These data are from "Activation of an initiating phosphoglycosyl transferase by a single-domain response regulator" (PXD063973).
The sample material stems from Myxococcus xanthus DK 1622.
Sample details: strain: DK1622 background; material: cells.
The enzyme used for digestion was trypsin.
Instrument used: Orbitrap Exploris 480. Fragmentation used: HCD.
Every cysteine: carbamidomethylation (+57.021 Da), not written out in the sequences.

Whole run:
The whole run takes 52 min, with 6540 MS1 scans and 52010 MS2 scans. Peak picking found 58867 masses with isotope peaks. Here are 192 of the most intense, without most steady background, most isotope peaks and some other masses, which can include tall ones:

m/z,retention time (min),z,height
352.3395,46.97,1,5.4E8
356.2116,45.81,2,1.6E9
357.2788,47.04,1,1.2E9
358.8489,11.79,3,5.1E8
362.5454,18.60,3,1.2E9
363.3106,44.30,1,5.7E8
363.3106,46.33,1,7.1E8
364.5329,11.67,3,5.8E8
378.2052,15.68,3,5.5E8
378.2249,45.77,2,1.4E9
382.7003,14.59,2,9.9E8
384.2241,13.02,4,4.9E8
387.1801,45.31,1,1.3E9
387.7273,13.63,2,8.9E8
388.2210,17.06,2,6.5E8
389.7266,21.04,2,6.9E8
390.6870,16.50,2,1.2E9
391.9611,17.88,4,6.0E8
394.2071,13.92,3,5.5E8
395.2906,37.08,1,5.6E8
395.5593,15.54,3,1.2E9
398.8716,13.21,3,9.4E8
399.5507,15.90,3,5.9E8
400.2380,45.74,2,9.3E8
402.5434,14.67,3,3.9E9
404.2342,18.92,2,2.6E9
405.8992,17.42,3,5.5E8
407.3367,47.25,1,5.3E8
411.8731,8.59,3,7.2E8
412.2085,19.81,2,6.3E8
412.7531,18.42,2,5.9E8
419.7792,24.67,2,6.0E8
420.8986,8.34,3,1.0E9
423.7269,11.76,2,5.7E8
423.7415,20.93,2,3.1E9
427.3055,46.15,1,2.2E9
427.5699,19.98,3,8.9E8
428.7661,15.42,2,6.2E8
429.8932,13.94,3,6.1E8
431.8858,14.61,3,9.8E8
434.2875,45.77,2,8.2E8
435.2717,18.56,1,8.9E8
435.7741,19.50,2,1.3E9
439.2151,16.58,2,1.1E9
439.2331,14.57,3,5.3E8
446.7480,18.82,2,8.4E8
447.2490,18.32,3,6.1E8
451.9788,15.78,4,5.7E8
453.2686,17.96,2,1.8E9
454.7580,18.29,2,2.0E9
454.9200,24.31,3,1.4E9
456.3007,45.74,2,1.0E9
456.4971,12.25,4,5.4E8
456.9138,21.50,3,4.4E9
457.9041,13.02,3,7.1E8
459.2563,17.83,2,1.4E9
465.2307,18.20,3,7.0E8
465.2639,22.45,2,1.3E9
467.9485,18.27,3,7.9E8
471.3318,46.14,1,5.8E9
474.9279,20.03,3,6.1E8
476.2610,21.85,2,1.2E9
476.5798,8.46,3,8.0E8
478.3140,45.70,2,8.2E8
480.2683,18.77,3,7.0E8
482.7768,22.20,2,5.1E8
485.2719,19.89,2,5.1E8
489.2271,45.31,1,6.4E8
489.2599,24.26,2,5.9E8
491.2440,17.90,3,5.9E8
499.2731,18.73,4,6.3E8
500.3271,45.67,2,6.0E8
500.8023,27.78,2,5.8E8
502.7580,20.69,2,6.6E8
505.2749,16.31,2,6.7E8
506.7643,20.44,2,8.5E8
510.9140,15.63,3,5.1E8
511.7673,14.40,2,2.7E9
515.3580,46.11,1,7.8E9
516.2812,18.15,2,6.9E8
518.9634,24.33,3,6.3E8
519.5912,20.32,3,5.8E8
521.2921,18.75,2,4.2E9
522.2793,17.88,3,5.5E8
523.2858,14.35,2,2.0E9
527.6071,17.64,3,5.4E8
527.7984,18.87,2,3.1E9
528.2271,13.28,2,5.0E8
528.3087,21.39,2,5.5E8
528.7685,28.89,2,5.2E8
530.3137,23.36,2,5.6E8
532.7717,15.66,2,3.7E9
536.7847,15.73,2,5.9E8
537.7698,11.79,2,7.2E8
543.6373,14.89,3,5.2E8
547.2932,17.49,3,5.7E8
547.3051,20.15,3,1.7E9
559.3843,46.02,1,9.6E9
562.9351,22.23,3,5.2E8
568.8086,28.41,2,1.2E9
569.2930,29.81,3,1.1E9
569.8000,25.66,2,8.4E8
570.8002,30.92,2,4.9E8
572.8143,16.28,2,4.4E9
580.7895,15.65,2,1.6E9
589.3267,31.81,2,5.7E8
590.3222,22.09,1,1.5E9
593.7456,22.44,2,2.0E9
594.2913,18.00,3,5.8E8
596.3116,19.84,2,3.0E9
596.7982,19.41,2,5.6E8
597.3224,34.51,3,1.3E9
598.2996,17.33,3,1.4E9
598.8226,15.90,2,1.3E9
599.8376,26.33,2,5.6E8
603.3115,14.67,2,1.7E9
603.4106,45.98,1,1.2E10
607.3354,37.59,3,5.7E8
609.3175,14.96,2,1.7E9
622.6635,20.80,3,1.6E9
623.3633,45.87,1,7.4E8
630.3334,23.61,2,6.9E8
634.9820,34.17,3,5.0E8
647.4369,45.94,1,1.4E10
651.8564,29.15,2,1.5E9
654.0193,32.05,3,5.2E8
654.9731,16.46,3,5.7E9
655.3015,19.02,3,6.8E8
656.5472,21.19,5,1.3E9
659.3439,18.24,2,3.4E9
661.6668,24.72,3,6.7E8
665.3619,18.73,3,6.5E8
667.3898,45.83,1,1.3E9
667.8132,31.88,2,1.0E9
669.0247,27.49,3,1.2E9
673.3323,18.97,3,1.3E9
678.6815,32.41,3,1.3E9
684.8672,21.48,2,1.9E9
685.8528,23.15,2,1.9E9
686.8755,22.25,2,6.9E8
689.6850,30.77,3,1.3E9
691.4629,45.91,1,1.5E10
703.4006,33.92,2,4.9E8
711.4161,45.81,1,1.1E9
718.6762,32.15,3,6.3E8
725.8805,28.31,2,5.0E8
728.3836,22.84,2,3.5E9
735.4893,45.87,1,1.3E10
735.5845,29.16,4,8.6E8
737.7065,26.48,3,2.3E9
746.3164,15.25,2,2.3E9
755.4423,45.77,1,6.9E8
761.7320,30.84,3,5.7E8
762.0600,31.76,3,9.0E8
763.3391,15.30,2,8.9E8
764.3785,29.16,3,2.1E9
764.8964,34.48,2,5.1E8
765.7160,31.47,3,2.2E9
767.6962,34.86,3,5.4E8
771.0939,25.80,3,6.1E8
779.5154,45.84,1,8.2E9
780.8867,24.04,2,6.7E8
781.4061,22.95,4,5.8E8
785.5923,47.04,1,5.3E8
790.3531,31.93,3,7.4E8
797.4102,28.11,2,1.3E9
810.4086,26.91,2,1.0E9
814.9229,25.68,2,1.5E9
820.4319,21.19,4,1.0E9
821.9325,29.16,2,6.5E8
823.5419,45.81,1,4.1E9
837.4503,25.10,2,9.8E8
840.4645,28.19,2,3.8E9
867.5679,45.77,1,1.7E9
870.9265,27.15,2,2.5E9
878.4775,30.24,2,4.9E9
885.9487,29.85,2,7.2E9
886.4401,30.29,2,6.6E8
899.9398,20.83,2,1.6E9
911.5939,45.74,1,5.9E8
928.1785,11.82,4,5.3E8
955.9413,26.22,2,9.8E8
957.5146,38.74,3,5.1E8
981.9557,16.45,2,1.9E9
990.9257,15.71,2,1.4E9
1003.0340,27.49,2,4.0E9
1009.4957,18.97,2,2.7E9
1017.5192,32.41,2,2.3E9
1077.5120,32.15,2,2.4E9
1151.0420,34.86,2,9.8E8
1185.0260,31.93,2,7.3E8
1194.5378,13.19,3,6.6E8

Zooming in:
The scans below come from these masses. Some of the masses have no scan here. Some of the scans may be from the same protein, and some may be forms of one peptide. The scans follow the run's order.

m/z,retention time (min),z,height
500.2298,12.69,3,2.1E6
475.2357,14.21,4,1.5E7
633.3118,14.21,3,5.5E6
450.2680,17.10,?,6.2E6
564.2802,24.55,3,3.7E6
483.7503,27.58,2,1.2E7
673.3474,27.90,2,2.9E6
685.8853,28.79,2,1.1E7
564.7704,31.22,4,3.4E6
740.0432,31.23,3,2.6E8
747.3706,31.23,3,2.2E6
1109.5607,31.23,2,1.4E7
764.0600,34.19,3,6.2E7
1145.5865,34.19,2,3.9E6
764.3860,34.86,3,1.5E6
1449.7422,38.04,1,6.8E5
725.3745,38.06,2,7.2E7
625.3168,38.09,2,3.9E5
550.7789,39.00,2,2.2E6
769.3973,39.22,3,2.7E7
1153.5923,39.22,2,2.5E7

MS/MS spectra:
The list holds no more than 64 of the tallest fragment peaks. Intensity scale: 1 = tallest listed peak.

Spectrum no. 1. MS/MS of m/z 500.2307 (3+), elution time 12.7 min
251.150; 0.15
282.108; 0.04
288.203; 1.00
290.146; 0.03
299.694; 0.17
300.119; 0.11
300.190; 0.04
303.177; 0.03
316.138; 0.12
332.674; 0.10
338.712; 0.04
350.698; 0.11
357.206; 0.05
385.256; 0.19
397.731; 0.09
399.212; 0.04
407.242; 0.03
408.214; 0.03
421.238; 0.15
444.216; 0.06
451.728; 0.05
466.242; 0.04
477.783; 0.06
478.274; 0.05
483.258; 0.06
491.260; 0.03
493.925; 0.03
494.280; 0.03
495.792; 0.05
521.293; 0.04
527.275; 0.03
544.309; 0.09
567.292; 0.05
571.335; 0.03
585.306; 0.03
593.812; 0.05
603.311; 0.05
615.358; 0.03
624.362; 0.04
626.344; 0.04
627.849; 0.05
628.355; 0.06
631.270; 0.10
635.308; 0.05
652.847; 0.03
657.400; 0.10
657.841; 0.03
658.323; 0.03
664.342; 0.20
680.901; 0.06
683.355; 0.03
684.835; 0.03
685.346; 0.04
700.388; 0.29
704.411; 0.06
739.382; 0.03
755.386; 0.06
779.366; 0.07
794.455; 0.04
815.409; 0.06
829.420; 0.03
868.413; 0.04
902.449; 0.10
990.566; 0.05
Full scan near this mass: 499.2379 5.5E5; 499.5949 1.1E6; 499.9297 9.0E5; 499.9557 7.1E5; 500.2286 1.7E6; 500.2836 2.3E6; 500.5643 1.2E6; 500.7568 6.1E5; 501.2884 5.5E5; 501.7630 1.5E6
Shortlist:
#1 GEERIPGEPEDDR - 80%
#2 GEERIPGEPDDER - 5%
The fragments do not clearly separate these candidates.
Ion assignments (first sequence):
251.150; 0.15 ?
282.108; 0.04 ?
288.203; 1.00 ?
290.146; 0.03 y2
299.694; 0.17 ?
300.119; 0.11 ?
300.190; 0.04 ?
303.177; 0.03 ?
316.138; 0.12 y5(2+)
332.674; 0.10 b6-H2O(2+)
338.712; 0.04 ?
350.698; 0.11 ?
357.206; 0.05 ?
385.256; 0.19 ?
397.731; 0.09 ?
399.212; 0.04 ?
407.242; 0.03 ?
408.214; 0.03 ?
421.238; 0.15 ?
444.216; 0.06 ?
451.728; 0.05 ?
466.242; 0.04 ?
477.783; 0.06 ?
478.274; 0.05 ?
483.258; 0.06 ?
491.260; 0.03 ?
493.925; 0.03 ?
494.280; 0.03 ?
495.792; 0.05 ?
521.293; 0.04 ?
527.275; 0.03 ?
544.309; 0.09 ?
567.292; 0.05 b5-H2O
571.335; 0.03 ?
585.306; 0.03 b5
593.812; 0.05 ?
603.311; 0.05 ?
615.358; 0.03 ?
624.362; 0.04 ?
626.344; 0.04 ?
627.849; 0.05 ?
628.355; 0.06 ?
631.270; 0.10 y5
635.308; 0.05 ?
652.847; 0.03 ?
657.400; 0.10 ?
657.841; 0.03 ?
658.323; 0.03 ?
664.342; 0.20 b6-H2O
680.901; 0.06 ?
683.355; 0.03 ?
684.835; 0.03 ?
685.346; 0.04 ?
700.388; 0.29 ?
704.411; 0.06 ?
739.382; 0.03 b7
755.386; 0.06 ?
779.366; 0.07 ?
794.455; 0.04 ?
815.409; 0.06 ?
829.420; 0.03 ?
868.413; 0.04 b8
902.449; 0.10 ?
990.566; 0.05 ?

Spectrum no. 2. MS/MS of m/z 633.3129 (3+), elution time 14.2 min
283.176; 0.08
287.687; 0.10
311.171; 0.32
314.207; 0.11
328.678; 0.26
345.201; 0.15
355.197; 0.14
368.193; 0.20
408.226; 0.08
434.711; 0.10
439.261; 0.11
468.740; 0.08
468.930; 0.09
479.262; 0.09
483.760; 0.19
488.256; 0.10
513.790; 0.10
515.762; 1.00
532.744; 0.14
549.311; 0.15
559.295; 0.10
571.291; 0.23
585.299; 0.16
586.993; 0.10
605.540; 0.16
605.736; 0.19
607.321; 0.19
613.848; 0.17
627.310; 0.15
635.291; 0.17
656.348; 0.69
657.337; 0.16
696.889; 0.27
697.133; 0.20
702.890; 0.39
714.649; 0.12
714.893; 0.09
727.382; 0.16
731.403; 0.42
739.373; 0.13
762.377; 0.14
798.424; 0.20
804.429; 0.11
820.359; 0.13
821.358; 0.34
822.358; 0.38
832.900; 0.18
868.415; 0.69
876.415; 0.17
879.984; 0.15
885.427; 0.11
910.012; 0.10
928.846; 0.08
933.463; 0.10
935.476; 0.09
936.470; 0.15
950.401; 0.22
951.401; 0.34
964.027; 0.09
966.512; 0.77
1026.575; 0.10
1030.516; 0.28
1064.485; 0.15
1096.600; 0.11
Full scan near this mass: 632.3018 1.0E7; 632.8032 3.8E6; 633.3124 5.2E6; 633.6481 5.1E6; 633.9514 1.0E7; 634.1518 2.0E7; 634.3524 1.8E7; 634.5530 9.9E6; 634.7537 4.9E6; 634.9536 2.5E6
Shortlist:
#1 GEERIPGEPEDDRALSK - 98%
Ion assignments:
283.176; 0.08 ?
287.687; 0.10 y5(2+)
311.171; 0.32 ?
314.207; 0.11 ?
328.678; 0.26 ?
345.201; 0.15 y6(2+)
355.197; 0.14 ?
368.193; 0.20 ?
408.226; 0.08 ?
434.711; 0.10 b8(2+)
439.261; 0.11 ?
468.740; 0.08 ?
468.930; 0.09 ?
479.262; 0.09 ?
483.760; 0.19 ?
488.256; 0.10 ?
513.790; 0.10 ?
515.762; 1.00 y9(2+)
532.744; 0.14 ?
549.311; 0.15 ?
559.295; 0.10 ?
571.291; 0.23 y15(3+)
585.299; 0.16 b5
586.993; 0.10 ?
605.540; 0.16 ?
605.736; 0.19 ?
607.321; 0.19 ?
613.848; 0.17 ?
627.310; 0.15 precursor-H2O(3+)
635.291; 0.17 ?
656.348; 0.69 ?
657.337; 0.16 ?
696.889; 0.27 ?
697.133; 0.20 ?
702.890; 0.39 ?
714.649; 0.12 ?
714.893; 0.09 ?
727.382; 0.16 ?
731.403; 0.42 ?
739.373; 0.13 b7
762.377; 0.14 ?
798.424; 0.20 ?
804.429; 0.11 ?
820.359; 0.13 ?
821.358; 0.34 ?
822.358; 0.38 ?
832.900; 0.18 b15(2+)
868.415; 0.69 b8
876.415; 0.17 b16(2+)
879.984; 0.15 ?
885.427; 0.11 ?
910.012; 0.10 ?
928.846; 0.08 ?
933.463; 0.10 y8
935.476; 0.09 ?
936.470; 0.15 ?
950.401; 0.22 ?
951.401; 0.34 ?
964.027; 0.09 ?
966.512; 0.77 ?
1026.575; 0.10 ?
1030.516; 0.28 y9
1064.485; 0.15 ?
1096.600; 0.11 ?
Likely also present: AAPAAPAAQPKPPAPAPEKPAAAKPAAAPAQAGGR (5+, m/z 633.95): b4 311.171, b6 479.262, y5 488.256, y6 559.295, y7 656.348, y8 727.382, y9 798.424, y11 966.512

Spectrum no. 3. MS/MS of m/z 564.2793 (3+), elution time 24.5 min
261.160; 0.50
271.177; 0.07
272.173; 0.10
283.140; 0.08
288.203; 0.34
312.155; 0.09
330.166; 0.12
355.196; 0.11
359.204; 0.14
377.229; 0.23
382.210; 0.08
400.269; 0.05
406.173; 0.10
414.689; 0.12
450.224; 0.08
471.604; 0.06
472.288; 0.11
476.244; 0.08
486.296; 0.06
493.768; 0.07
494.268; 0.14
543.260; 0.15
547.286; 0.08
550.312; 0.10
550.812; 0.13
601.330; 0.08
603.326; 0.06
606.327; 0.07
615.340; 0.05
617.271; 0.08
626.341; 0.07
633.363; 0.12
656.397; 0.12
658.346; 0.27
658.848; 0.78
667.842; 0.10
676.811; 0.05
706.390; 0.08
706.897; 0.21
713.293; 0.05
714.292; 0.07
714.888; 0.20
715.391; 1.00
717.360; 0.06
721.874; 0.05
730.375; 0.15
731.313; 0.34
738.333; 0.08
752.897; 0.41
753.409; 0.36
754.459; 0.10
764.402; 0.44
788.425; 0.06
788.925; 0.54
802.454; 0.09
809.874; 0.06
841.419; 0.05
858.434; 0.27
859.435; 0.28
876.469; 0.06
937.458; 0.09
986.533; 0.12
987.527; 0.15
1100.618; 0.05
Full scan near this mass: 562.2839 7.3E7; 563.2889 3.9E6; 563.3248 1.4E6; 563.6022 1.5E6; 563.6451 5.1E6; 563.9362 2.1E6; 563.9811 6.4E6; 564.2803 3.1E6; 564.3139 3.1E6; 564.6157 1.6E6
Shortlist:
#1 ACQEKNPVMFLEPK - 99%
Ion assignments:
261.160; 0.50 ?
271.177; 0.07 ?
272.173; 0.10 ?
283.140; 0.08 ?
288.203; 0.34 ?
312.155; 0.09 ?
330.166; 0.12 ?
355.196; 0.11 y3-H2O
359.204; 0.14 ?
377.229; 0.23 ?
382.210; 0.08 ?
400.269; 0.05 ?
406.173; 0.10 b7-NH3(2+)
414.689; 0.12 b7(2+)
450.224; 0.08 ?
471.604; 0.06 ?
472.288; 0.11 ?
476.244; 0.08 ?
486.296; 0.06 y4
493.768; 0.07 ?
494.268; 0.14 ?
543.260; 0.15 ?
547.286; 0.08 ?
550.312; 0.10 ?
550.812; 0.13 ?
601.330; 0.08 ?
603.326; 0.06 ?
606.327; 0.07 ?
615.340; 0.05 y5-H2O
617.271; 0.08 b5
626.341; 0.07 ?
633.363; 0.12 y5
656.397; 0.12 ?
658.346; 0.27 ?
658.848; 0.78 ?
667.842; 0.10 ?
676.811; 0.05 ?
706.390; 0.08 ?
706.897; 0.21 ?
713.293; 0.05 b6-H2O
714.292; 0.07 b6-NH3
714.888; 0.20 ?
715.391; 1.00 ?
717.360; 0.06 ?
721.874; 0.05 y12-NH3(2+)
730.375; 0.15 y12(2+)
731.313; 0.34 b6
738.333; 0.08 ?
752.897; 0.41 ?
753.409; 0.36 ?
754.459; 0.10 ?
764.402; 0.44 y6
788.425; 0.06 ?
788.925; 0.54 ?
802.454; 0.09 ?
809.874; 0.06 ?
841.419; 0.05 ?
858.434; 0.27 ?
859.435; 0.28 ?
876.469; 0.06 ?
937.458; 0.09 ?
986.533; 0.12 ?
987.527; 0.15 ?
1100.618; 0.05 ?

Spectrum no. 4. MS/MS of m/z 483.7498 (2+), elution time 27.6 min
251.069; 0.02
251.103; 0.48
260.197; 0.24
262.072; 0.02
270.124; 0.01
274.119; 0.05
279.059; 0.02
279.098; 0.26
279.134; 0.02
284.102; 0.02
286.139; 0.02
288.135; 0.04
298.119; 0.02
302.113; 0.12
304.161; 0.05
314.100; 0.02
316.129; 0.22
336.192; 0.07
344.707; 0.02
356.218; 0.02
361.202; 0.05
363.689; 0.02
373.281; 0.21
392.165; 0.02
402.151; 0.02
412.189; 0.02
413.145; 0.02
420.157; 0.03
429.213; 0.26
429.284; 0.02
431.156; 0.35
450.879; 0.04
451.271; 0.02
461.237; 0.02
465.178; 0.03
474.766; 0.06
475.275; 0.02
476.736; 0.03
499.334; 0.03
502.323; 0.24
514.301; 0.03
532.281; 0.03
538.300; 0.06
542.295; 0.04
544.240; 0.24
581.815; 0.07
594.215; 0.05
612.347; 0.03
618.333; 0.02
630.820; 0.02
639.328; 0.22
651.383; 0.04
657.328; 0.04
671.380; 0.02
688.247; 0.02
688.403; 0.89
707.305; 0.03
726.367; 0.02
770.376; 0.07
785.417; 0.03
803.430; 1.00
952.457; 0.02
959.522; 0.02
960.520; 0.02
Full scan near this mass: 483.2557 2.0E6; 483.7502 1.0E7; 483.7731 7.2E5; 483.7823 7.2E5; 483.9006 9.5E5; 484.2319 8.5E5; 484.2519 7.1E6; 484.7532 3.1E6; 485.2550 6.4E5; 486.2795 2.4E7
Shortlist:
#1 YDWELIK - 98%
Ion assignments:
251.069; 0.02 ?
251.103; 0.48 a2
260.197; 0.24 y2
262.072; 0.02 ?
270.124; 0.01 ?
274.119; 0.05 int(DW-CO)
279.059; 0.02 ?
279.098; 0.26 b2
279.134; 0.02 ?
284.102; 0.02 ?
286.139; 0.02 ?
288.135; 0.04 int(WE-CO)
298.119; 0.02 int(WE-H2O)
302.113; 0.12 int(DW)
304.161; 0.05 ?
314.100; 0.02 ?
316.129; 0.22 int(WE)
336.192; 0.07 y5-NH3(2+)
344.707; 0.02 y5(2+)
356.218; 0.02 int(ELI)
361.202; 0.05 ?
363.689; 0.02 ?
373.281; 0.21 y3
392.165; 0.02 ?
402.151; 0.02 ?
412.189; 0.02 ?
413.145; 0.02 int(DWE-H2O)
420.157; 0.03 ?
429.213; 0.26 int(WEL)
429.284; 0.02 ?
431.156; 0.35 int(DWE)
450.879; 0.04 ?
451.271; 0.02 ?
461.237; 0.02 ?
465.178; 0.03 b3
474.766; 0.06 ?
475.275; 0.02 ?
476.736; 0.03 ?
499.334; 0.03 ?
502.323; 0.24 y4
514.301; 0.03 ?
532.281; 0.03 ?
538.300; 0.06 ?
542.295; 0.04 int(WELI)
544.240; 0.24 int(DWEL)
581.815; 0.07 ?
594.215; 0.05 b4
612.347; 0.03 ?
618.333; 0.02 ?
630.820; 0.02 ?
639.328; 0.22 ?
651.383; 0.04 ?
657.328; 0.04 ?
671.380; 0.02 y5-NH3
688.247; 0.02 ?
688.403; 0.89 y5
707.305; 0.03 b5
726.367; 0.02 ?
770.376; 0.07 ?
785.417; 0.03 y6-H2O
803.430; 1.00 y6
952.457; 0.02 ?
959.522; 0.02 ?
960.520; 0.02 ?

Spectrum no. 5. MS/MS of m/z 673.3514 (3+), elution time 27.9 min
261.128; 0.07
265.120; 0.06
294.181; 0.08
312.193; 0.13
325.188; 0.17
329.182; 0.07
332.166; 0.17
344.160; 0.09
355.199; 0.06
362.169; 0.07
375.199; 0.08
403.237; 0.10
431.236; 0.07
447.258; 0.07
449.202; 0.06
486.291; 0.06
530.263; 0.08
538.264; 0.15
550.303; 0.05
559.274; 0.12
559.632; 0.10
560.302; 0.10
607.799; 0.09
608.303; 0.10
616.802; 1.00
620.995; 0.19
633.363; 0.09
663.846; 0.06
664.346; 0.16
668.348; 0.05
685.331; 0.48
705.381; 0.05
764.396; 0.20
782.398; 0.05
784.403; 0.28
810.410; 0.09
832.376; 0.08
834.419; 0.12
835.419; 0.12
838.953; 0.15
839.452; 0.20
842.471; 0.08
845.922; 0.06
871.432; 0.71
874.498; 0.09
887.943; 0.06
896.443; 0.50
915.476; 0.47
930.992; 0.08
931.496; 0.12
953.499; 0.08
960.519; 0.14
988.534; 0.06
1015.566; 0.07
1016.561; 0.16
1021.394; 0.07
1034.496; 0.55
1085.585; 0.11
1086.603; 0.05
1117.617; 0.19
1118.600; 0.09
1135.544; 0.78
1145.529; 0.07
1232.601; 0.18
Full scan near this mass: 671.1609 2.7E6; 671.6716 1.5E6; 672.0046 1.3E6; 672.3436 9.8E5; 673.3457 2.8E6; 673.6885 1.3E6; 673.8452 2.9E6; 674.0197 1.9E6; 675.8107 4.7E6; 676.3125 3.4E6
Relative to scan 3, this peptide measures about 327.22 Da heavier. The peaks in common include scan 3's y4, y5 and y6.
Shortlist:
#1 LITACQEKNPVMFLEPK - 90%
Ion assignments:
261.128; 0.07 ?
265.120; 0.06 ?
294.181; 0.08 ?
312.193; 0.13 ?
325.188; 0.17 ?
329.182; 0.07 ?
332.166; 0.17 ?
344.160; 0.09 ?
355.199; 0.06 y3-H2O
362.169; 0.07 ?
375.199; 0.08 ?
403.237; 0.10 ?
431.236; 0.07 ?
447.258; 0.07 ?
449.202; 0.06 ?
486.291; 0.06 y4
530.263; 0.08 ?
538.264; 0.15 ?
550.303; 0.05 ?
559.274; 0.12 ?
559.632; 0.10 ?
560.302; 0.10 ?
607.799; 0.09 ?
608.303; 0.10 ?
616.802; 1.00 ?
620.995; 0.19 ?
633.363; 0.09 y5
663.846; 0.06 ?
664.346; 0.16 ?
668.348; 0.05 ?
685.331; 0.48 ?
705.381; 0.05 ?
764.396; 0.20 y6
782.398; 0.05 ?
784.403; 0.28 ?
810.410; 0.09 y13(2+)
832.376; 0.08 ?
834.419; 0.12 ?
835.419; 0.12 ?
838.953; 0.15 ?
839.452; 0.20 ?
842.471; 0.08 ?
845.922; 0.06 y14(2+)
871.432; 0.71 ?
874.498; 0.09 ?
887.943; 0.06 b15(2+)
896.443; 0.50 y15(2+)
915.476; 0.47 ?
930.992; 0.08 ?
931.496; 0.12 ?
953.499; 0.08 ?
960.519; 0.14 y8
988.534; 0.06 ?
1015.566; 0.07 ?
1016.561; 0.16 ?
1021.394; 0.07 ?
1034.496; 0.55 ?
1085.585; 0.11 ?
1086.603; 0.05 ?
1117.617; 0.19 ?
1118.600; 0.09 ?
1135.544; 0.78 ?
1145.529; 0.07 ?
1232.601; 0.18 ?

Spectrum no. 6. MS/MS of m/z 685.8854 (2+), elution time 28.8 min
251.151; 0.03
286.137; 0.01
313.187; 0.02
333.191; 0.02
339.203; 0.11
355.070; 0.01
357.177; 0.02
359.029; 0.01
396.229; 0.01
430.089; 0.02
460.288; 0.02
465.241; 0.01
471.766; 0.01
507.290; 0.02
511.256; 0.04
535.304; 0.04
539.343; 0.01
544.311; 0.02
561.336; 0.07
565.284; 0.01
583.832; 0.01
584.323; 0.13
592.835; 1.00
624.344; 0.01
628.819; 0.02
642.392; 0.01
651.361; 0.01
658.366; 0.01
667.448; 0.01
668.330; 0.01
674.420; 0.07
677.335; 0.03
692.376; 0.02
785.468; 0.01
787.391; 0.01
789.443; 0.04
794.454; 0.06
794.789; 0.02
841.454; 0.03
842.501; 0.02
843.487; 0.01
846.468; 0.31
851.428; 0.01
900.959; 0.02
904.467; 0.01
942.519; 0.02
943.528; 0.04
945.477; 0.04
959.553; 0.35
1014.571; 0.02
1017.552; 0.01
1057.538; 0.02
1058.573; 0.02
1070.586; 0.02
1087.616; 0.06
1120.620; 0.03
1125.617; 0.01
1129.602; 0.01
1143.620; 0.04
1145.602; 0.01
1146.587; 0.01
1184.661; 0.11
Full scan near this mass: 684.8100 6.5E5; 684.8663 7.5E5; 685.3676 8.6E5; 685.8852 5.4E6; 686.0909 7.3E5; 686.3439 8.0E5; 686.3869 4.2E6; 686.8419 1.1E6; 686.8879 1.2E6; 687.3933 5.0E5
Shortlist:
#1 SVPQLGDITTAIR - 99%
Ion assignments:
251.151; 0.03 ?
286.137; 0.01 ?
313.187; 0.02 ?
333.191; 0.02 ?
339.203; 0.11 int(PQL)
355.070; 0.01 ?
357.177; 0.02 ?
359.029; 0.01 ?
396.229; 0.01 ?
430.089; 0.02 ?
460.288; 0.02 y4
465.241; 0.01 ?
471.766; 0.01 y9-NH3(2+)
507.290; 0.02 b5-H2O
511.256; 0.04 ?
535.304; 0.04 y10-H2O(2+)
539.343; 0.01 ?
544.311; 0.02 y10(2+)
561.336; 0.07 y5
565.284; 0.01 ?
583.832; 0.01 y11-H2O(2+)
584.323; 0.13 y11-NH3(2+)
592.835; 1.00 y11(2+)
624.344; 0.01 ?
628.819; 0.02 ?
642.392; 0.01 ?
651.361; 0.01 ?
658.366; 0.01 ?
667.448; 0.01 ?
668.330; 0.01 ?
674.420; 0.07 y6
677.335; 0.03 ?
692.376; 0.02 ?
785.468; 0.01 ?
787.391; 0.01 ?
789.443; 0.04 y7
794.454; 0.06 ?
794.789; 0.02 ?
841.454; 0.03 ?
842.501; 0.02 ?
843.487; 0.01 ?
846.468; 0.31 y8
851.428; 0.01 ?
900.959; 0.02 ?
904.467; 0.01 ?
942.519; 0.02 y9-NH3
943.528; 0.04 ?
945.477; 0.04 ?
959.553; 0.35 y9
1014.571; 0.02 ?
1017.552; 0.01 ?
1057.538; 0.02 ?
1058.573; 0.02 ?
1070.586; 0.02 y10-NH3
1087.616; 0.06 y10
1120.620; 0.03 ?
1125.617; 0.01 ?
1129.602; 0.01 ?
1143.620; 0.04 ?
1145.602; 0.01 ?
1146.587; 0.01 ?
1184.661; 0.11 y11

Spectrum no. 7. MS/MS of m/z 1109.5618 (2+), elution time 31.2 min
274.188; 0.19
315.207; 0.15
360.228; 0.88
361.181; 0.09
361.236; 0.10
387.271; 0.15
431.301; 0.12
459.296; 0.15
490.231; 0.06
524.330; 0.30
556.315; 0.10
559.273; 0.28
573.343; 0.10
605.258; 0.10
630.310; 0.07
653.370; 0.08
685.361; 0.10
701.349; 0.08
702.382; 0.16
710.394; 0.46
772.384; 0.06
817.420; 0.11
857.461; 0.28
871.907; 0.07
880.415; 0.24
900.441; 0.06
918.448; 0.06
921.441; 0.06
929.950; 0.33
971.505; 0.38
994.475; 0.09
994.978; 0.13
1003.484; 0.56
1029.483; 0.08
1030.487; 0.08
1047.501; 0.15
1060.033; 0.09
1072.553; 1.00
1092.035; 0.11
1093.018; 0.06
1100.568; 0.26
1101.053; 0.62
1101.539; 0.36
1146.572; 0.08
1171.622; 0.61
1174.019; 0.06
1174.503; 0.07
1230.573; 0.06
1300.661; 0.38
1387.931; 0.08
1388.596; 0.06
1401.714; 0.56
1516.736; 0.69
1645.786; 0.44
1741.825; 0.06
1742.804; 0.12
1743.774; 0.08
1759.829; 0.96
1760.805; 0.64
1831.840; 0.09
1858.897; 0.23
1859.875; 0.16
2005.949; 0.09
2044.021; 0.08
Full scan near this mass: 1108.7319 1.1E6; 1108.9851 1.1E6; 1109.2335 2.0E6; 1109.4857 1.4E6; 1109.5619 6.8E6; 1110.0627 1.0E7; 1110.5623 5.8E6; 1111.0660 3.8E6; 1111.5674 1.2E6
Shortlist:
#1 VLFVNEDTEVTNFGEHLVR - 99%
Ion assignments:
274.188; 0.19 y2
315.207; 0.15 ?
360.228; 0.88 b3
361.181; 0.09 ?
361.236; 0.10 ?
387.271; 0.15 y3
431.301; 0.12 a4
459.296; 0.15 b4
490.231; 0.06 int(FVNE)
524.330; 0.30 y4
556.315; 0.10 b5-NH3
559.273; 0.28 ?
573.343; 0.10 b5
605.258; 0.10 ?
630.310; 0.07 ?
653.370; 0.08 y5
685.361; 0.10 b6-NH3
701.349; 0.08 ?
702.382; 0.16 b6
710.394; 0.46 y6
772.384; 0.06 ?
817.420; 0.11 ?
857.461; 0.28 y7
871.907; 0.07 y15-NH3(2+)
880.415; 0.24 y15(2+)
900.441; 0.06 b8-H2O
918.448; 0.06 b8
921.441; 0.06 y16-NH3(2+)
929.950; 0.33 y16(2+)
971.505; 0.38 y8
994.475; 0.09 y17-H2O(2+)
994.978; 0.13 y17-NH3(2+)
1003.484; 0.56 y17(2+)
1029.483; 0.08 b9-H2O
1030.487; 0.08 b9-H2O M+1
1047.501; 0.15 b9
1060.033; 0.09 y18(2+)
1072.553; 1.00 y9
1092.035; 0.11 ?
1093.018; 0.06 ?
1100.568; 0.26 ?
1101.053; 0.62 precursor-NH3(2+)
1101.539; 0.36 ?
1146.572; 0.08 b10
1171.622; 0.61 y10
1174.019; 0.06 ?
1174.503; 0.07 ?
1230.573; 0.06 ?
1300.661; 0.38 y11
1387.931; 0.08 ?
1388.596; 0.06 ?
1401.714; 0.56 y12
1516.736; 0.69 y13
1645.786; 0.44 y14
1741.825; 0.06 y15-H2O
1742.804; 0.12 y15-NH3
1743.774; 0.08 ?
1759.829; 0.96 y15
1760.805; 0.64 ?
1831.840; 0.09 b16
1858.897; 0.23 y16
1859.875; 0.16 ?
2005.949; 0.09 y17
2044.021; 0.08 b18

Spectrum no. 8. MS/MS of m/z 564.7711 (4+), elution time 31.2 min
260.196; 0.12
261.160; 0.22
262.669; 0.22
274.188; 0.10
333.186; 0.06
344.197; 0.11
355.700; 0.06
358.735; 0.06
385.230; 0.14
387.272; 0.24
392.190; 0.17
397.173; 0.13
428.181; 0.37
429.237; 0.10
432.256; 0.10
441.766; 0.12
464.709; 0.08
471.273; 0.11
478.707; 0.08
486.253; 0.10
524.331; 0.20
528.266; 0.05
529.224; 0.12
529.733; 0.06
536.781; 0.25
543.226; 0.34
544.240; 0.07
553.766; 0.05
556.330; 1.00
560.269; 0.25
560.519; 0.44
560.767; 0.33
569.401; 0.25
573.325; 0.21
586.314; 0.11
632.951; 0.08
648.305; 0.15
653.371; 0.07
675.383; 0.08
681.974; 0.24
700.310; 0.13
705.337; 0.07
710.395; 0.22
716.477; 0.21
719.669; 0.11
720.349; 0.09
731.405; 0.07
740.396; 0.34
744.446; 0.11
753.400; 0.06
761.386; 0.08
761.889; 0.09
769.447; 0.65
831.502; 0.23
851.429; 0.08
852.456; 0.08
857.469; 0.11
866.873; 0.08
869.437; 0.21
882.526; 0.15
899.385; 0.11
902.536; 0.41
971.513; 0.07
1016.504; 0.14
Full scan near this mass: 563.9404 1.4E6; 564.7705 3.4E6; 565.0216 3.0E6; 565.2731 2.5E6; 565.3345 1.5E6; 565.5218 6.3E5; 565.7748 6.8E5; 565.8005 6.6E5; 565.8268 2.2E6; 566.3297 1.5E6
Against scan 7, this peptide measures about 37.95 Da heavier. Recurring here: that scan's y2, y3, y4, y5, y6, y7 and y8. Moved by the same mass, divided by the ion's charge: that scan's y15(2+) to 899.385.
Shortlist:
#1 VLFVNEDTEVTNFGEHLVR plus a calcium ion in place of two protons (+37.947 Da), site not determined - 90%
Ion assignments:
260.196; 0.12 ?
261.160; 0.22 ?
262.669; 0.22 y4(2+)
274.188; 0.10 y2
333.186; 0.06 ?
344.197; 0.11 ?
355.700; 0.06 y6(2+)
358.735; 0.06 ?
385.230; 0.14 ?
387.272; 0.24 y3
392.190; 0.17 ?
397.173; 0.13 ?
428.181; 0.37 ?
429.237; 0.10 y7(2+)
432.256; 0.10 ?
441.766; 0.12 ?
464.709; 0.08 ?
471.273; 0.11 ?
478.707; 0.08 ?
486.253; 0.10 y8(2+)
524.331; 0.20 y4
528.266; 0.05 y9-NH3(2+)
529.224; 0.12 ?
529.733; 0.06 ?
536.781; 0.25 y9(2+)
543.226; 0.34 ?
544.240; 0.07 ?
553.766; 0.05 ?
556.330; 1.00 ?
560.269; 0.25 precursor-H2O(4+)
560.519; 0.44 precursor-NH3(4+)
560.767; 0.33 precursor-NH3(4+) M+1
569.401; 0.25 ?
573.325; 0.21 ?
586.314; 0.11 y10(2+)
632.951; 0.08 y16(3+)
648.305; 0.15 ?
653.371; 0.07 y5
675.383; 0.08 ?
681.974; 0.24 y17(3+)
700.310; 0.13 ?
705.337; 0.07 ?
710.395; 0.22 y6
716.477; 0.21 ?
719.669; 0.11 y18(3+)
720.349; 0.09 ?
731.405; 0.07 ?
740.396; 0.34 ?
744.446; 0.11 ?
753.400; 0.06 ?
761.386; 0.08 ?
761.889; 0.09 ?
769.447; 0.65 ?
831.502; 0.23 ?
851.429; 0.08 ?
852.456; 0.08 ?
857.469; 0.11 y7
866.873; 0.08 ?
869.437; 0.21 ?
882.526; 0.15 ?
899.385; 0.11 y15(2+)
902.536; 0.41 ?
971.513; 0.07 y8
1016.504; 0.14 ?

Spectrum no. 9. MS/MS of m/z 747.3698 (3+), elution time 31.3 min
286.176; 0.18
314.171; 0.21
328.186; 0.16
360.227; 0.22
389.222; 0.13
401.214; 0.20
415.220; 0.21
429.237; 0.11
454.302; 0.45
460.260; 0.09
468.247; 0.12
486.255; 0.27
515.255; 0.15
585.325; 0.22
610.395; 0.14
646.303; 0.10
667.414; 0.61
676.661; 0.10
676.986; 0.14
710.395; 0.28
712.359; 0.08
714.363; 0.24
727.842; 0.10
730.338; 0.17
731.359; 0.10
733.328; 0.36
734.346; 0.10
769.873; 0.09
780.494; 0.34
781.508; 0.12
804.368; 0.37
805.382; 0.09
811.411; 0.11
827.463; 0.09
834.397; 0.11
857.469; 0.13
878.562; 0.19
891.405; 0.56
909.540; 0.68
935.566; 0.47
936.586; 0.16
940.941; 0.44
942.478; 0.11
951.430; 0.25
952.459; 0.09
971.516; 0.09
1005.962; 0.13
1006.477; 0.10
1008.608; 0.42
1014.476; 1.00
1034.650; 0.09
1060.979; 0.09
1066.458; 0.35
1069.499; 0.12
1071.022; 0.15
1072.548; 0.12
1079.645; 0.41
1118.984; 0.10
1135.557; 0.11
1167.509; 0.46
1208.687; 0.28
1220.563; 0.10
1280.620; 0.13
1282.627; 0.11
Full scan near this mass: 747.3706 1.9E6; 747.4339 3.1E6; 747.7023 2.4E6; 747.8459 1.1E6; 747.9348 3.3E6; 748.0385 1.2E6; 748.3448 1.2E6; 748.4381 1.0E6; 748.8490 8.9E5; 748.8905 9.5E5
Relative to scan 7, this peptide measures about 21.98 Da heavier. Recurring here: scan 7's b3, y6, y7, y8 and y9. Moved by the same mass, divided by the ion's charge: scan 7's b9 to 1069.499, y15(2+) to 891.405, y16(2+) to 940.941, y17(2+) to 1014.476, y18(2+) to 1071.022.
Shortlist:
#1 VLFVNEDTEVTNFGEHLVR with a sodium ion in place of a proton (+21.982 Da) (unlocalised) - 90%
Ion assignments:
286.176; 0.18 ?
314.171; 0.21 ?
328.186; 0.16 ?
360.227; 0.22 b3
389.222; 0.13 ?
401.214; 0.20 ?
415.220; 0.21 ?
429.237; 0.11 y7(2+)
454.302; 0.45 ?
460.260; 0.09 ?
468.247; 0.12 ?
486.255; 0.27 y8(2+)
515.255; 0.15 ?
585.325; 0.22 ?
610.395; 0.14 ?
646.303; 0.10 ?
667.414; 0.61 ?
676.661; 0.10 ?
676.986; 0.14 ?
710.395; 0.28 y6
712.359; 0.08 y12(2+)
714.363; 0.24 ?
727.842; 0.10 ?
730.338; 0.17 ?
731.359; 0.10 ?
733.328; 0.36 ?
734.346; 0.10 ?
769.873; 0.09 y13(2+)
780.494; 0.34 ?
781.508; 0.12 ?
804.368; 0.37 ?
805.382; 0.09 ?
811.411; 0.11 ?
827.463; 0.09 ?
834.397; 0.11 y14(2+)
857.469; 0.13 y7
878.562; 0.19 ?
891.405; 0.56 y15(2+)
909.540; 0.68 ?
935.566; 0.47 ?
936.586; 0.16 ?
940.941; 0.44 y16(2+)
942.478; 0.11 ?
951.430; 0.25 ?
952.459; 0.09 ?
971.516; 0.09 y8
1005.962; 0.13 y17-NH3(2+)
1006.477; 0.10 ?
1008.608; 0.42 ?
1014.476; 1.00 y17(2+)
1034.650; 0.09 ?
1060.979; 0.09 ?
1066.458; 0.35 ?
1069.499; 0.12 b9
1071.022; 0.15 y18(2+)
1072.548; 0.12 y9
1079.645; 0.41 ?
1118.984; 0.10 ?
1135.557; 0.11 ?
1167.509; 0.46 ?
1208.687; 0.28 ?
1220.563; 0.10 ?
1280.620; 0.13 ?
1282.627; 0.11 ?

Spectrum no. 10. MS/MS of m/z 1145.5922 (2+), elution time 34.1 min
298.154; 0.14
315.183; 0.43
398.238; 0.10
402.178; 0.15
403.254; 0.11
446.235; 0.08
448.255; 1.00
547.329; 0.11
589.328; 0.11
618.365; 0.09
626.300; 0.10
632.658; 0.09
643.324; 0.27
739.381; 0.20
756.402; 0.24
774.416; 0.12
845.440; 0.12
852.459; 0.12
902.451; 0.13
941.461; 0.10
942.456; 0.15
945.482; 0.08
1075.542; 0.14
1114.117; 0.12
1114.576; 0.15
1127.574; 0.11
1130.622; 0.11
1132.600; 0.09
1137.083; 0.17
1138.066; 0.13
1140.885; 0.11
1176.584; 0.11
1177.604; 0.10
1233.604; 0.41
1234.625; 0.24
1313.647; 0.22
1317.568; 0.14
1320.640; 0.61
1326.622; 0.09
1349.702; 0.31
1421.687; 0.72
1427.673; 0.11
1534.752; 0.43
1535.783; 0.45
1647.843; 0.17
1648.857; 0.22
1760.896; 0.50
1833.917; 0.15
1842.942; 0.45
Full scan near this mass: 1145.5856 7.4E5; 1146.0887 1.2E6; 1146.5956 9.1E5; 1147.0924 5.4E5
Shortlist:
#1 SQWKPQWPTGLEAYAVPFGK - 90%
Ion assignments:
298.154; 0.14 ?
315.183; 0.43 int(WK)
398.238; 0.10 ?
402.178; 0.15 b3
403.254; 0.11 ?
446.235; 0.08 ?
448.255; 1.00 y4
547.329; 0.11 y5
589.328; 0.11 ?
618.365; 0.09 y6
626.300; 0.10 ?
632.658; 0.09 ?
643.324; 0.27 ?
739.381; 0.20 ?
756.402; 0.24 ?
774.416; 0.12 ?
845.440; 0.12 ?
852.459; 0.12 y8
902.451; 0.13 ?
941.461; 0.10 b7
942.456; 0.15 ?
945.482; 0.08 ?
1075.542; 0.14 ?
1114.117; 0.12 ?
1114.576; 0.15 ?
1127.574; 0.11 ?
1130.622; 0.11 ?
1132.600; 0.09 ?
1137.083; 0.17 precursor-NH3(2+)
1138.066; 0.13 ?
1140.885; 0.11 ?
1176.584; 0.11 ?
1177.604; 0.10 ?
1233.604; 0.41 ?
1234.625; 0.24 y12-H2O
1313.647; 0.22 ?
1317.568; 0.14 ?
1320.640; 0.61 ?
1326.622; 0.09 ?
1349.702; 0.31 y13
1421.687; 0.72 b12-NH3
1427.673; 0.11 ?
1534.752; 0.43 ?
1535.783; 0.45 y14
1647.843; 0.17 ?
1648.857; 0.22 ?
1760.896; 0.50 y16
1833.917; 0.15 ?
1842.942; 0.45 b16

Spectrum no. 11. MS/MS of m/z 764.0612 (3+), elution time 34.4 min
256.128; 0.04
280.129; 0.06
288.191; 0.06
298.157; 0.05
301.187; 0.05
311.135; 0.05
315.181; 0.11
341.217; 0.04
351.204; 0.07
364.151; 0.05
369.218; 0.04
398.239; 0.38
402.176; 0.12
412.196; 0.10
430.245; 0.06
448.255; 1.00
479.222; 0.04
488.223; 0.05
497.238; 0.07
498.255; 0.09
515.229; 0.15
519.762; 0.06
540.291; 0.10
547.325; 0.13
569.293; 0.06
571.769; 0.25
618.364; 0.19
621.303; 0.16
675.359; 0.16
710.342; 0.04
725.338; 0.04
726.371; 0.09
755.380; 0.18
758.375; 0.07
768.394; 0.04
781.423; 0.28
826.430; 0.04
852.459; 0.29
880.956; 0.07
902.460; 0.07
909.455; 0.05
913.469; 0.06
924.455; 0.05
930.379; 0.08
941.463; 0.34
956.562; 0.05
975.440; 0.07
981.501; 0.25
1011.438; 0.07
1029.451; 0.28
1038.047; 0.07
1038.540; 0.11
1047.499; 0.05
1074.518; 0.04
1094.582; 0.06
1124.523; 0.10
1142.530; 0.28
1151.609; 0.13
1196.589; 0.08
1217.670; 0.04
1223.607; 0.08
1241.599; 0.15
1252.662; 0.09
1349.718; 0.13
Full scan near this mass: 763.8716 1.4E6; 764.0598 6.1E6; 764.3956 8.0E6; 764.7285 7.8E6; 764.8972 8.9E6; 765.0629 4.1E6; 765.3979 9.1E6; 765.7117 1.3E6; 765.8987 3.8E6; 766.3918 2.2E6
Same neutral mass as scan 10, at another charge and at about the same time. Shared peaks include scan 10's b3, b7, y4, y5, y6, y8 and y13.
Shortlist:
#1 SQWKPQWPTGLEAYAVPFGK - 99%
Ion assignments:
256.128; 0.04 int(PTG)
280.129; 0.06 ?
288.191; 0.06 ?
298.157; 0.05 ?
301.187; 0.05 ?
311.135; 0.05 ?
315.181; 0.11 int(WK)
341.217; 0.04 ?
351.204; 0.07 y3
364.151; 0.05 int(EAY)
369.218; 0.04 ?
398.239; 0.38 ?
402.176; 0.12 b3
412.196; 0.10 int(PQW)
430.245; 0.06 y4-H2O
448.255; 1.00 y4
479.222; 0.04 ?
488.223; 0.05 ?
497.238; 0.07 ?
498.255; 0.09 int(PTGLE)
515.229; 0.15 ?
519.762; 0.06 b8(2+)
540.291; 0.10 int(QWKP)
547.325; 0.13 y5
569.293; 0.06 int(PTGLEA)
571.769; 0.25 ?
618.364; 0.19 y6
621.303; 0.16 ?
675.359; 0.16 y13(2+)
710.342; 0.04 ?
725.338; 0.04 ?
726.371; 0.09 ?
755.380; 0.18 b6
758.375; 0.07 precursor-NH3(3+)
768.394; 0.04 y14(2+)
781.423; 0.28 y7
826.430; 0.04 ?
852.459; 0.29 y8
880.956; 0.07 y16(2+)
902.460; 0.07 ?
909.455; 0.05 ?
913.469; 0.06 a7
924.455; 0.05 ?
930.379; 0.08 ?
941.463; 0.34 b7
956.562; 0.05 ?
975.440; 0.07 ?
981.501; 0.25 y9
1011.438; 0.07 ?
1029.451; 0.28 ?
1038.047; 0.07 y18(2+)
1038.540; 0.11 y18(2+) M+1
1047.499; 0.05 ?
1074.518; 0.04 ?
1094.582; 0.06 y10
1124.523; 0.10 ?
1142.530; 0.28 ?
1151.609; 0.13 y11
1196.589; 0.08 b10
1217.670; 0.04 ?
1223.607; 0.08 ?
1241.599; 0.15 ?
1252.662; 0.09 y12
1349.718; 0.13 y13
Likely also present: EAQSVNEGDVLVVLG (2+, m/z 764.90): y3 288.191, b9 930.379, b10 1029.451, b11 1142.530, b12 1241.599

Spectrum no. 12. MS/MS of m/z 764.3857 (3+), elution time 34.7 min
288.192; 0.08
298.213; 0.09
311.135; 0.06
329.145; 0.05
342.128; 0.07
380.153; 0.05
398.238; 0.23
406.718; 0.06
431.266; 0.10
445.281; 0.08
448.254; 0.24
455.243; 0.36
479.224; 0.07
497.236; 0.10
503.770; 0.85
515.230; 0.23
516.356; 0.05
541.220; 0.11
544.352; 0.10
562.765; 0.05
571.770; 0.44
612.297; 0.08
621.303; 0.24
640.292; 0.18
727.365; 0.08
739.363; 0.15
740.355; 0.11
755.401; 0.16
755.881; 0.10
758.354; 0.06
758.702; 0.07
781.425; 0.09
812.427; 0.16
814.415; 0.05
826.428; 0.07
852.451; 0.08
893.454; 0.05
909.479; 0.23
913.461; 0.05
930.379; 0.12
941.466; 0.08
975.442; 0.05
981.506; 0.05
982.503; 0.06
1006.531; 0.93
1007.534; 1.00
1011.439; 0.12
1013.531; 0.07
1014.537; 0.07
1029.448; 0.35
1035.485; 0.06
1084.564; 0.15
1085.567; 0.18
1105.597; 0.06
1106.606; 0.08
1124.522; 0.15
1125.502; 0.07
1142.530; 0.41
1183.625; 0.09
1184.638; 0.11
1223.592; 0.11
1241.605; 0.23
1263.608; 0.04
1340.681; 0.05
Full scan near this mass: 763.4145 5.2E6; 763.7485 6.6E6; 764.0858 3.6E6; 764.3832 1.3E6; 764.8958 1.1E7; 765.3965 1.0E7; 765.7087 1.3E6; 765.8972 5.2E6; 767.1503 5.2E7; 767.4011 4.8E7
Shortlist:
#1 SQWKPQWPTGLEAYAVPFGK via the M+1 peak - 10%
#2 SQ(+0.98)WKPQWPTGLEAYAVPFGK - 10%
#3 SQWKPQ(+0.98)WPTGLEAYAVPFGK - 5%
Ion assignments (first sequence):
288.192; 0.08 ?
298.213; 0.09 ?
311.135; 0.06 ?
329.145; 0.05 ?
342.128; 0.07 ?
380.153; 0.05 ?
398.238; 0.23 ?
406.718; 0.06 ?
431.266; 0.10 ?
445.281; 0.08 ?
448.254; 0.24 y4
455.243; 0.36 ?
479.224; 0.07 ?
497.236; 0.10 ?
503.770; 0.85 ?
515.230; 0.23 ?
516.356; 0.05 ?
541.220; 0.11 ?
544.352; 0.10 ?
562.765; 0.05 ?
571.770; 0.44 ?
612.297; 0.08 ?
621.303; 0.24 ?
640.292; 0.18 ?
727.365; 0.08 ?
739.363; 0.15 ?
740.355; 0.11 ?
755.401; 0.16 ?
755.881; 0.10 ?
758.354; 0.06 ?
758.702; 0.07 ?
781.425; 0.09 y7
812.427; 0.16 ?
814.415; 0.05 ?
826.428; 0.07 ?
852.451; 0.08 y8
893.454; 0.05 ?
909.479; 0.23 ?
913.461; 0.05 b16-NH3(2+)
930.379; 0.12 ?
941.466; 0.08 b7
975.442; 0.05 ?
981.506; 0.05 y9
982.503; 0.06 y9 M+1
1006.531; 0.93 ?
1007.534; 1.00 ?
1011.439; 0.12 ?
1013.531; 0.07 ?
1014.537; 0.07 ?
1029.448; 0.35 ?
1035.485; 0.06 ?
1084.564; 0.15 ?
1085.567; 0.18 ?
1105.597; 0.06 ?
1106.606; 0.08 ?
1124.522; 0.15 ?
1125.502; 0.07 ?
1142.530; 0.41 ?
1183.625; 0.09 ?
1184.638; 0.11 ?
1223.592; 0.11 ?
1241.605; 0.23 ?
1263.608; 0.04 ?
1340.681; 0.05 ?

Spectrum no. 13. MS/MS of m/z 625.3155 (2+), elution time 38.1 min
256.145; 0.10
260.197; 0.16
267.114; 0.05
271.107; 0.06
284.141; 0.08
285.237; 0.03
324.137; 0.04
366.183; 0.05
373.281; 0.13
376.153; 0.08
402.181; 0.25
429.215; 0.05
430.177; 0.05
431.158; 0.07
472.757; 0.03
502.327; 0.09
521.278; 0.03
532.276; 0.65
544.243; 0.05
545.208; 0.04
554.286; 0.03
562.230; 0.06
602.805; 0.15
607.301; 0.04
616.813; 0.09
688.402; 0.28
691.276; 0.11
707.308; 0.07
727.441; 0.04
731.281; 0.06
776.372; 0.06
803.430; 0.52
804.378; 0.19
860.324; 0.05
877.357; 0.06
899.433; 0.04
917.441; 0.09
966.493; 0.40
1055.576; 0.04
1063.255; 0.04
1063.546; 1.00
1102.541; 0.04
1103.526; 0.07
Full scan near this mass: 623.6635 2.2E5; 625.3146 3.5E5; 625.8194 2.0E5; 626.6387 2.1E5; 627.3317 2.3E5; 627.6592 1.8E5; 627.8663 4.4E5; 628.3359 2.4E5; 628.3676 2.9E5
Compared with scan 4, the neutral mass is about 283.13 Da heavier. Recurring here: that scan's y2, y3, y4, y5 and y6. Shifted by that mass: that scan's b2 to 562.230 (b4 here), b4 to 877.357 (b6 here).
Shortlist:
#1 WPYDWELIK - 99%
Ion assignments:
256.145; 0.10 a2
260.197; 0.16 y2
267.114; 0.05 ?
271.107; 0.06 ?
284.141; 0.08 b2
285.237; 0.03 ?
324.137; 0.04 ?
366.183; 0.05 ?
373.281; 0.13 y3
376.153; 0.08 int(PYD)
402.181; 0.25 ?
429.215; 0.05 int(WEL)
430.177; 0.05 ?
431.158; 0.07 int(DWE)
472.757; 0.03 ?
502.327; 0.09 y4
521.278; 0.03 ?
532.276; 0.65 y8(2+)
544.243; 0.05 int(DWEL)
545.208; 0.04 ?
554.286; 0.03 ?
562.230; 0.06 b4
602.805; 0.15 ?
607.301; 0.04 ?
616.813; 0.09 ?
688.402; 0.28 y5
691.276; 0.11 int(PYDWE)
707.308; 0.07 ?
727.441; 0.04 ?
731.281; 0.06 ?
776.372; 0.06 ?
803.430; 0.52 y6
804.378; 0.19 ?
860.324; 0.05 ?
877.357; 0.06 b6
899.433; 0.04 ?
917.441; 0.09 ?
966.493; 0.40 y7
1055.576; 0.04 ?
1063.255; 0.04 ?
1063.546; 1.00 y8
1102.541; 0.04 ?
1103.526; 0.07 b8

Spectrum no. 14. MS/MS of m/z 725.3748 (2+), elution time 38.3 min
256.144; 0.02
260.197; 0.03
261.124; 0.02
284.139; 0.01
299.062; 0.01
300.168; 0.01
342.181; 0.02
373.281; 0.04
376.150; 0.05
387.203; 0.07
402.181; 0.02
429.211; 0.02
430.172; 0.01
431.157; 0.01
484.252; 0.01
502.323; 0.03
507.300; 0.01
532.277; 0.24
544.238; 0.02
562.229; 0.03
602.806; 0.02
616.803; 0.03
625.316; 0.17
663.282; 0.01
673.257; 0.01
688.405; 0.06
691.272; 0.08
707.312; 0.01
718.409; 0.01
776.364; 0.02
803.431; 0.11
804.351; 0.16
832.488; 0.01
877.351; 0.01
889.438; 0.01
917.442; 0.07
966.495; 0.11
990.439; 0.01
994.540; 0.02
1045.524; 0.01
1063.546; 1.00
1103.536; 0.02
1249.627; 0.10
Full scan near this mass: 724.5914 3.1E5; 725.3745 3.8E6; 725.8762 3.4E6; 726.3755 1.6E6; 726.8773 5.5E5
Against scan 13, this peptide measures about 200.12 Da heavier. Shared peaks include that scan's y2, y3, y4, y5, y6, y7, y8 and y8(2+). Shifted by that mass: that scan's b2 to 484.252 (b4 here).
Shortlist:
#1 SLWPYDWELIK - 99%
Ion assignments:
256.144; 0.02 int(WP-CO)
260.197; 0.03 y2
261.124; 0.02 int(PY)
284.139; 0.01 int(WP)
299.062; 0.01 ?
300.168; 0.01 int(LW)
342.181; 0.02 ?
373.281; 0.04 y3
376.150; 0.05 int(PYD)
387.203; 0.07 b3
402.181; 0.02 ?
429.211; 0.02 int(WEL)
430.172; 0.01 ?
431.157; 0.01 int(DWE)
484.252; 0.01 b4
502.323; 0.03 y4
507.300; 0.01 ?
532.277; 0.24 y8(2+)
544.238; 0.02 int(DWEL)
562.229; 0.03 int(WPYD)
602.806; 0.02 ?
616.803; 0.03 y9-NH3(2+)
625.316; 0.17 y9(2+)
663.282; 0.01 ?
673.257; 0.01 ?
688.405; 0.06 y5
691.272; 0.08 int(PYDWE)
707.312; 0.01 ?
718.409; 0.01 ?
776.364; 0.02 ?
803.431; 0.11 y6
804.351; 0.16 int(PYDWEL)
832.488; 0.01 ?
877.351; 0.01 ?
889.438; 0.01 ?
917.442; 0.07 ?
966.495; 0.11 y7
990.439; 0.01 ?
994.540; 0.02 ?
1045.524; 0.01 ?
1063.546; 1.00 y8
1103.536; 0.02 ?
1249.627; 0.10 y9

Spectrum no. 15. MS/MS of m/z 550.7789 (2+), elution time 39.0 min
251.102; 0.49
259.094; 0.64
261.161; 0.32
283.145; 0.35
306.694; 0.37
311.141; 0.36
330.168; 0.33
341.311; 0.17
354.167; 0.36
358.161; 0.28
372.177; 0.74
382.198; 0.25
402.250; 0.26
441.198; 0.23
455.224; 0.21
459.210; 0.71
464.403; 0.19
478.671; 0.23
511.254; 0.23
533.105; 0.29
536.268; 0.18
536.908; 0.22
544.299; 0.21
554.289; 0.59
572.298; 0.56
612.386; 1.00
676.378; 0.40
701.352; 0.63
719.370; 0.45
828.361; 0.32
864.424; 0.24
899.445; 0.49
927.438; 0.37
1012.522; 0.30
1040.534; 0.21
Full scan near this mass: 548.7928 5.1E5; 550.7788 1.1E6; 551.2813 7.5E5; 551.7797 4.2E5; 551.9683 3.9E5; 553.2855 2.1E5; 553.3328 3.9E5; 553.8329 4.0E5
Shortlist:
#1 TVEELFYSL - 98%
Ion assignments:
251.102; 0.49 ?
259.094; 0.64 ?
261.161; 0.32 ?
283.145; 0.35 ?
306.694; 0.37 ?
311.141; 0.36 ?
330.168; 0.33 b3
341.311; 0.17 ?
354.167; 0.36 int(EEL-H2O)
358.161; 0.28 int(VEE)
372.177; 0.74 int(EEL)
382.198; 0.25 y3
402.250; 0.26 ?
441.198; 0.23 b4-H2O
455.224; 0.21 ?
459.210; 0.71 b4
464.403; 0.19 ?
478.671; 0.23 ?
511.254; 0.23 y4-H2O
533.105; 0.29 ?
536.268; 0.18 ?
536.908; 0.22 ?
544.299; 0.21 a5
554.289; 0.59 b5-H2O
572.298; 0.56 b5
612.386; 1.00 ?
676.378; 0.40 ?
701.352; 0.63 b6-H2O
719.370; 0.45 b6
828.361; 0.32 ?
864.424; 0.24 b7-H2O
899.445; 0.49 ?
927.438; 0.37 ?
1012.522; 0.30 ?
1040.534; 0.21 ?

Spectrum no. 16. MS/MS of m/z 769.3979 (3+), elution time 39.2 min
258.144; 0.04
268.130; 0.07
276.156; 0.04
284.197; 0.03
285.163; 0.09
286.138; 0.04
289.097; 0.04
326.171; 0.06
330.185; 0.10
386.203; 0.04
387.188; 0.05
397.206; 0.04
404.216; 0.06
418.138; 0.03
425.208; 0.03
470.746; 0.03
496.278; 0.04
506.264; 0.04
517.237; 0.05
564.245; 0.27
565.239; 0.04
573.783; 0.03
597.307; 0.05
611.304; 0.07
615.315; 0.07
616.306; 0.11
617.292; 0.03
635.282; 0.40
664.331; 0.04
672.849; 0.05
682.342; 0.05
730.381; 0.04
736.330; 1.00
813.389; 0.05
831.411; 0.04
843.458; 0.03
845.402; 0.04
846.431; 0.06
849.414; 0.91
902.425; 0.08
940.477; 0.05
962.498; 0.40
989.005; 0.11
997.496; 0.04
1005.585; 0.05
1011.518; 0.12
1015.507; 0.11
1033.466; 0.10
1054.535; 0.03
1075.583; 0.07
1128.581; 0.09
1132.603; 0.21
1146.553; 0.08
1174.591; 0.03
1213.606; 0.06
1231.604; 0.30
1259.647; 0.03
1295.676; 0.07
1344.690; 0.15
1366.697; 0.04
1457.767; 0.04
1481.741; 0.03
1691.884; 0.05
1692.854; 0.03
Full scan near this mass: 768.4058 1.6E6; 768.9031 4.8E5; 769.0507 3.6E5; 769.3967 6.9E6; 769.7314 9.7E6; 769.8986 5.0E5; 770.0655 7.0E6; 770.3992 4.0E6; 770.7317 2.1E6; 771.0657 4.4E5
Shortlist:
#1 VVMPSTPLDAYGLLITACQEK - 99%
Ion assignments:
258.144; 0.04 y2-H2O
268.130; 0.07 int(PST-H2O)
276.156; 0.04 y2
284.197; 0.03 int(GLL)
285.163; 0.09 ?
286.138; 0.04 int(PST)
289.097; 0.04 int(CQ)
326.171; 0.06 int(PLD)
330.185; 0.10 b3
386.203; 0.04 y3-H2O
387.188; 0.05 y3-NH3
397.206; 0.04 int(PLDA)
404.216; 0.06 y3
418.138; 0.03 int(CQE)
425.208; 0.03 y7(2+)
470.746; 0.03 ?
496.278; 0.04 int(PSTPL)
506.264; 0.04 ?
517.237; 0.05 ?
564.245; 0.27 y4
565.239; 0.04 ?
573.783; 0.03 ?
597.307; 0.05 b6-H2O
611.304; 0.07 int(PSTPLD)
615.315; 0.07 b6
616.306; 0.11 ?
617.292; 0.03 int(PLDAYG)
635.282; 0.40 y5
664.331; 0.04 ?
672.849; 0.05 ?
682.342; 0.05 ?
730.381; 0.04 ?
736.330; 1.00 y6
813.389; 0.05 ?
831.411; 0.04 y7-H2O
843.458; 0.03 ?
845.402; 0.04 ?
846.431; 0.06 y15(2+)
849.414; 0.91 y7
902.425; 0.08 ?
940.477; 0.05 b9
962.498; 0.40 y8
989.005; 0.11 y18(2+)
997.496; 0.04 ?
1005.585; 0.05 ?
1011.518; 0.12 b10
1015.507; 0.11 ?
1033.466; 0.10 ?
1054.535; 0.03 y19(2+)
1075.583; 0.07 y9
1128.581; 0.09 ?
1132.603; 0.21 y10
1146.553; 0.08 ?
1174.591; 0.03 b11
1213.606; 0.06 b12-H2O
1231.604; 0.30 b12
1259.647; 0.03 ?
1295.676; 0.07 y11
1344.690; 0.15 b13
1366.697; 0.04 y12
1457.767; 0.04 b14
1481.741; 0.03 y13
1691.884; 0.05 y15
1692.854; 0.03 ?

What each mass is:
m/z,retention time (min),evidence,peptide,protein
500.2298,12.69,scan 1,GEERIPGEPEDDR (uncertain),"2-oxoisovalerate dehydrogenase complex, E1 component, beta subunit (Q1D3P0), if the peptide is right"
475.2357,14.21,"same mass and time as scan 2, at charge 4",GEERIPGEPEDDRALSK,"2-oxoisovalerate dehydrogenase complex, E1 component, beta subunit (Q1D3P0)"
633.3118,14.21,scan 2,GEERIPGEPEDDRALSK,"2-oxoisovalerate dehydrogenase complex, E1 component, beta subunit (Q1D3P0)"
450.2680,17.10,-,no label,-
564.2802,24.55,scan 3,ACQEKNPVMFLEPK,"2-oxoisovalerate dehydrogenase complex, E1 component, beta subunit (Q1D3P0)"
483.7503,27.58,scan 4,YDWELIK,"2-oxoisovalerate dehydrogenase complex, E1 component, beta subunit (Q1D3P0)"
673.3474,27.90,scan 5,LITACQEKNPVMFLEPK,"2-oxoisovalerate dehydrogenase complex, E1 component, beta subunit (Q1D3P0)"
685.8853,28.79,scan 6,SVPQLGDITTAIR,"2-oxoisovalerate dehydrogenase complex, E1 component, beta subunit (Q1D3P0)"
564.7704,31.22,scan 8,"VLFVNEDTEVTNFGEHLVR, carrying a calcium ion in place of two protons (+37.947 Da) at an undetermined site","2-oxoisovalerate dehydrogenase complex, E1 component, beta subunit (Q1D3P0)"
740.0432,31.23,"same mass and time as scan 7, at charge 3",VLFVNEDTEVTNFGEHLVR,"2-oxoisovalerate dehydrogenase complex, E1 component, beta subunit (Q1D3P0)"
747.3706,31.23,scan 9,VLFVNEDTEVTNFGEHLVR with a sodium ion in place of a proton (+21.982 Da) (unlocalised),"2-oxoisovalerate dehydrogenase complex, E1 component, beta subunit (Q1D3P0)"
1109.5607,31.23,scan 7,VLFVNEDTEVTNFGEHLVR,"2-oxoisovalerate dehydrogenase complex, E1 component, beta subunit (Q1D3P0)"
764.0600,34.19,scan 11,SQWKPQWPTGLEAYAVPFGK,"2-oxoisovalerate dehydrogenase complex, E1 component, beta subunit (Q1D3P0)"
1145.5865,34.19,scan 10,SQWKPQWPTGLEAYAVPFGK,"2-oxoisovalerate dehydrogenase complex, E1 component, beta subunit (Q1D3P0)"
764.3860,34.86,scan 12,SQWKPQWPTGLEAYAVPFGK via the M+1 peak (only a guess),"2-oxoisovalerate dehydrogenase complex, E1 component, beta subunit (Q1D3P0), if the peptide is right"
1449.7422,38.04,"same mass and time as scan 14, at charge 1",SLWPYDWELIK,"2-oxoisovalerate dehydrogenase complex, E1 component, beta subunit (Q1D3P0)"
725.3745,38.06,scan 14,SLWPYDWELIK,"2-oxoisovalerate dehydrogenase complex, E1 component, beta subunit (Q1D3P0)"
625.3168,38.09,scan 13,WPYDWELIK,"2-oxoisovalerate dehydrogenase complex, E1 component, beta subunit (Q1D3P0)"
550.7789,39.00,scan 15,TVEELFYSL,"2-oxoisovalerate dehydrogenase complex, E1 component, beta subunit (Q1D3P0)"
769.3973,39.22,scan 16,VVMPSTPLDAYGLLITACQEK,"2-oxoisovalerate dehydrogenase complex, E1 component, beta subunit (Q1D3P0)"
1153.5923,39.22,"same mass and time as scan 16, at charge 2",VVMPSTPLDAYGLLITACQEK,"2-oxoisovalerate dehydrogenase complex, E1 component, beta subunit (Q1D3P0)"

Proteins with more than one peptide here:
- Scans 2, 3, 4, 5, 6, 7, 8, 9, 10, 11, 13, 14, 15 and 16: 11 peptides of 2-oxoisovalerate dehydrogenase complex, E1 component, beta subunit (MXAN_4565, Q1D3P0). These scans cover residues 137-166, 173-189, 199-218, 261-271, 280-298, 300-308 and 333-345 of its 352 residues. Scans 1 and 12 may belong here too.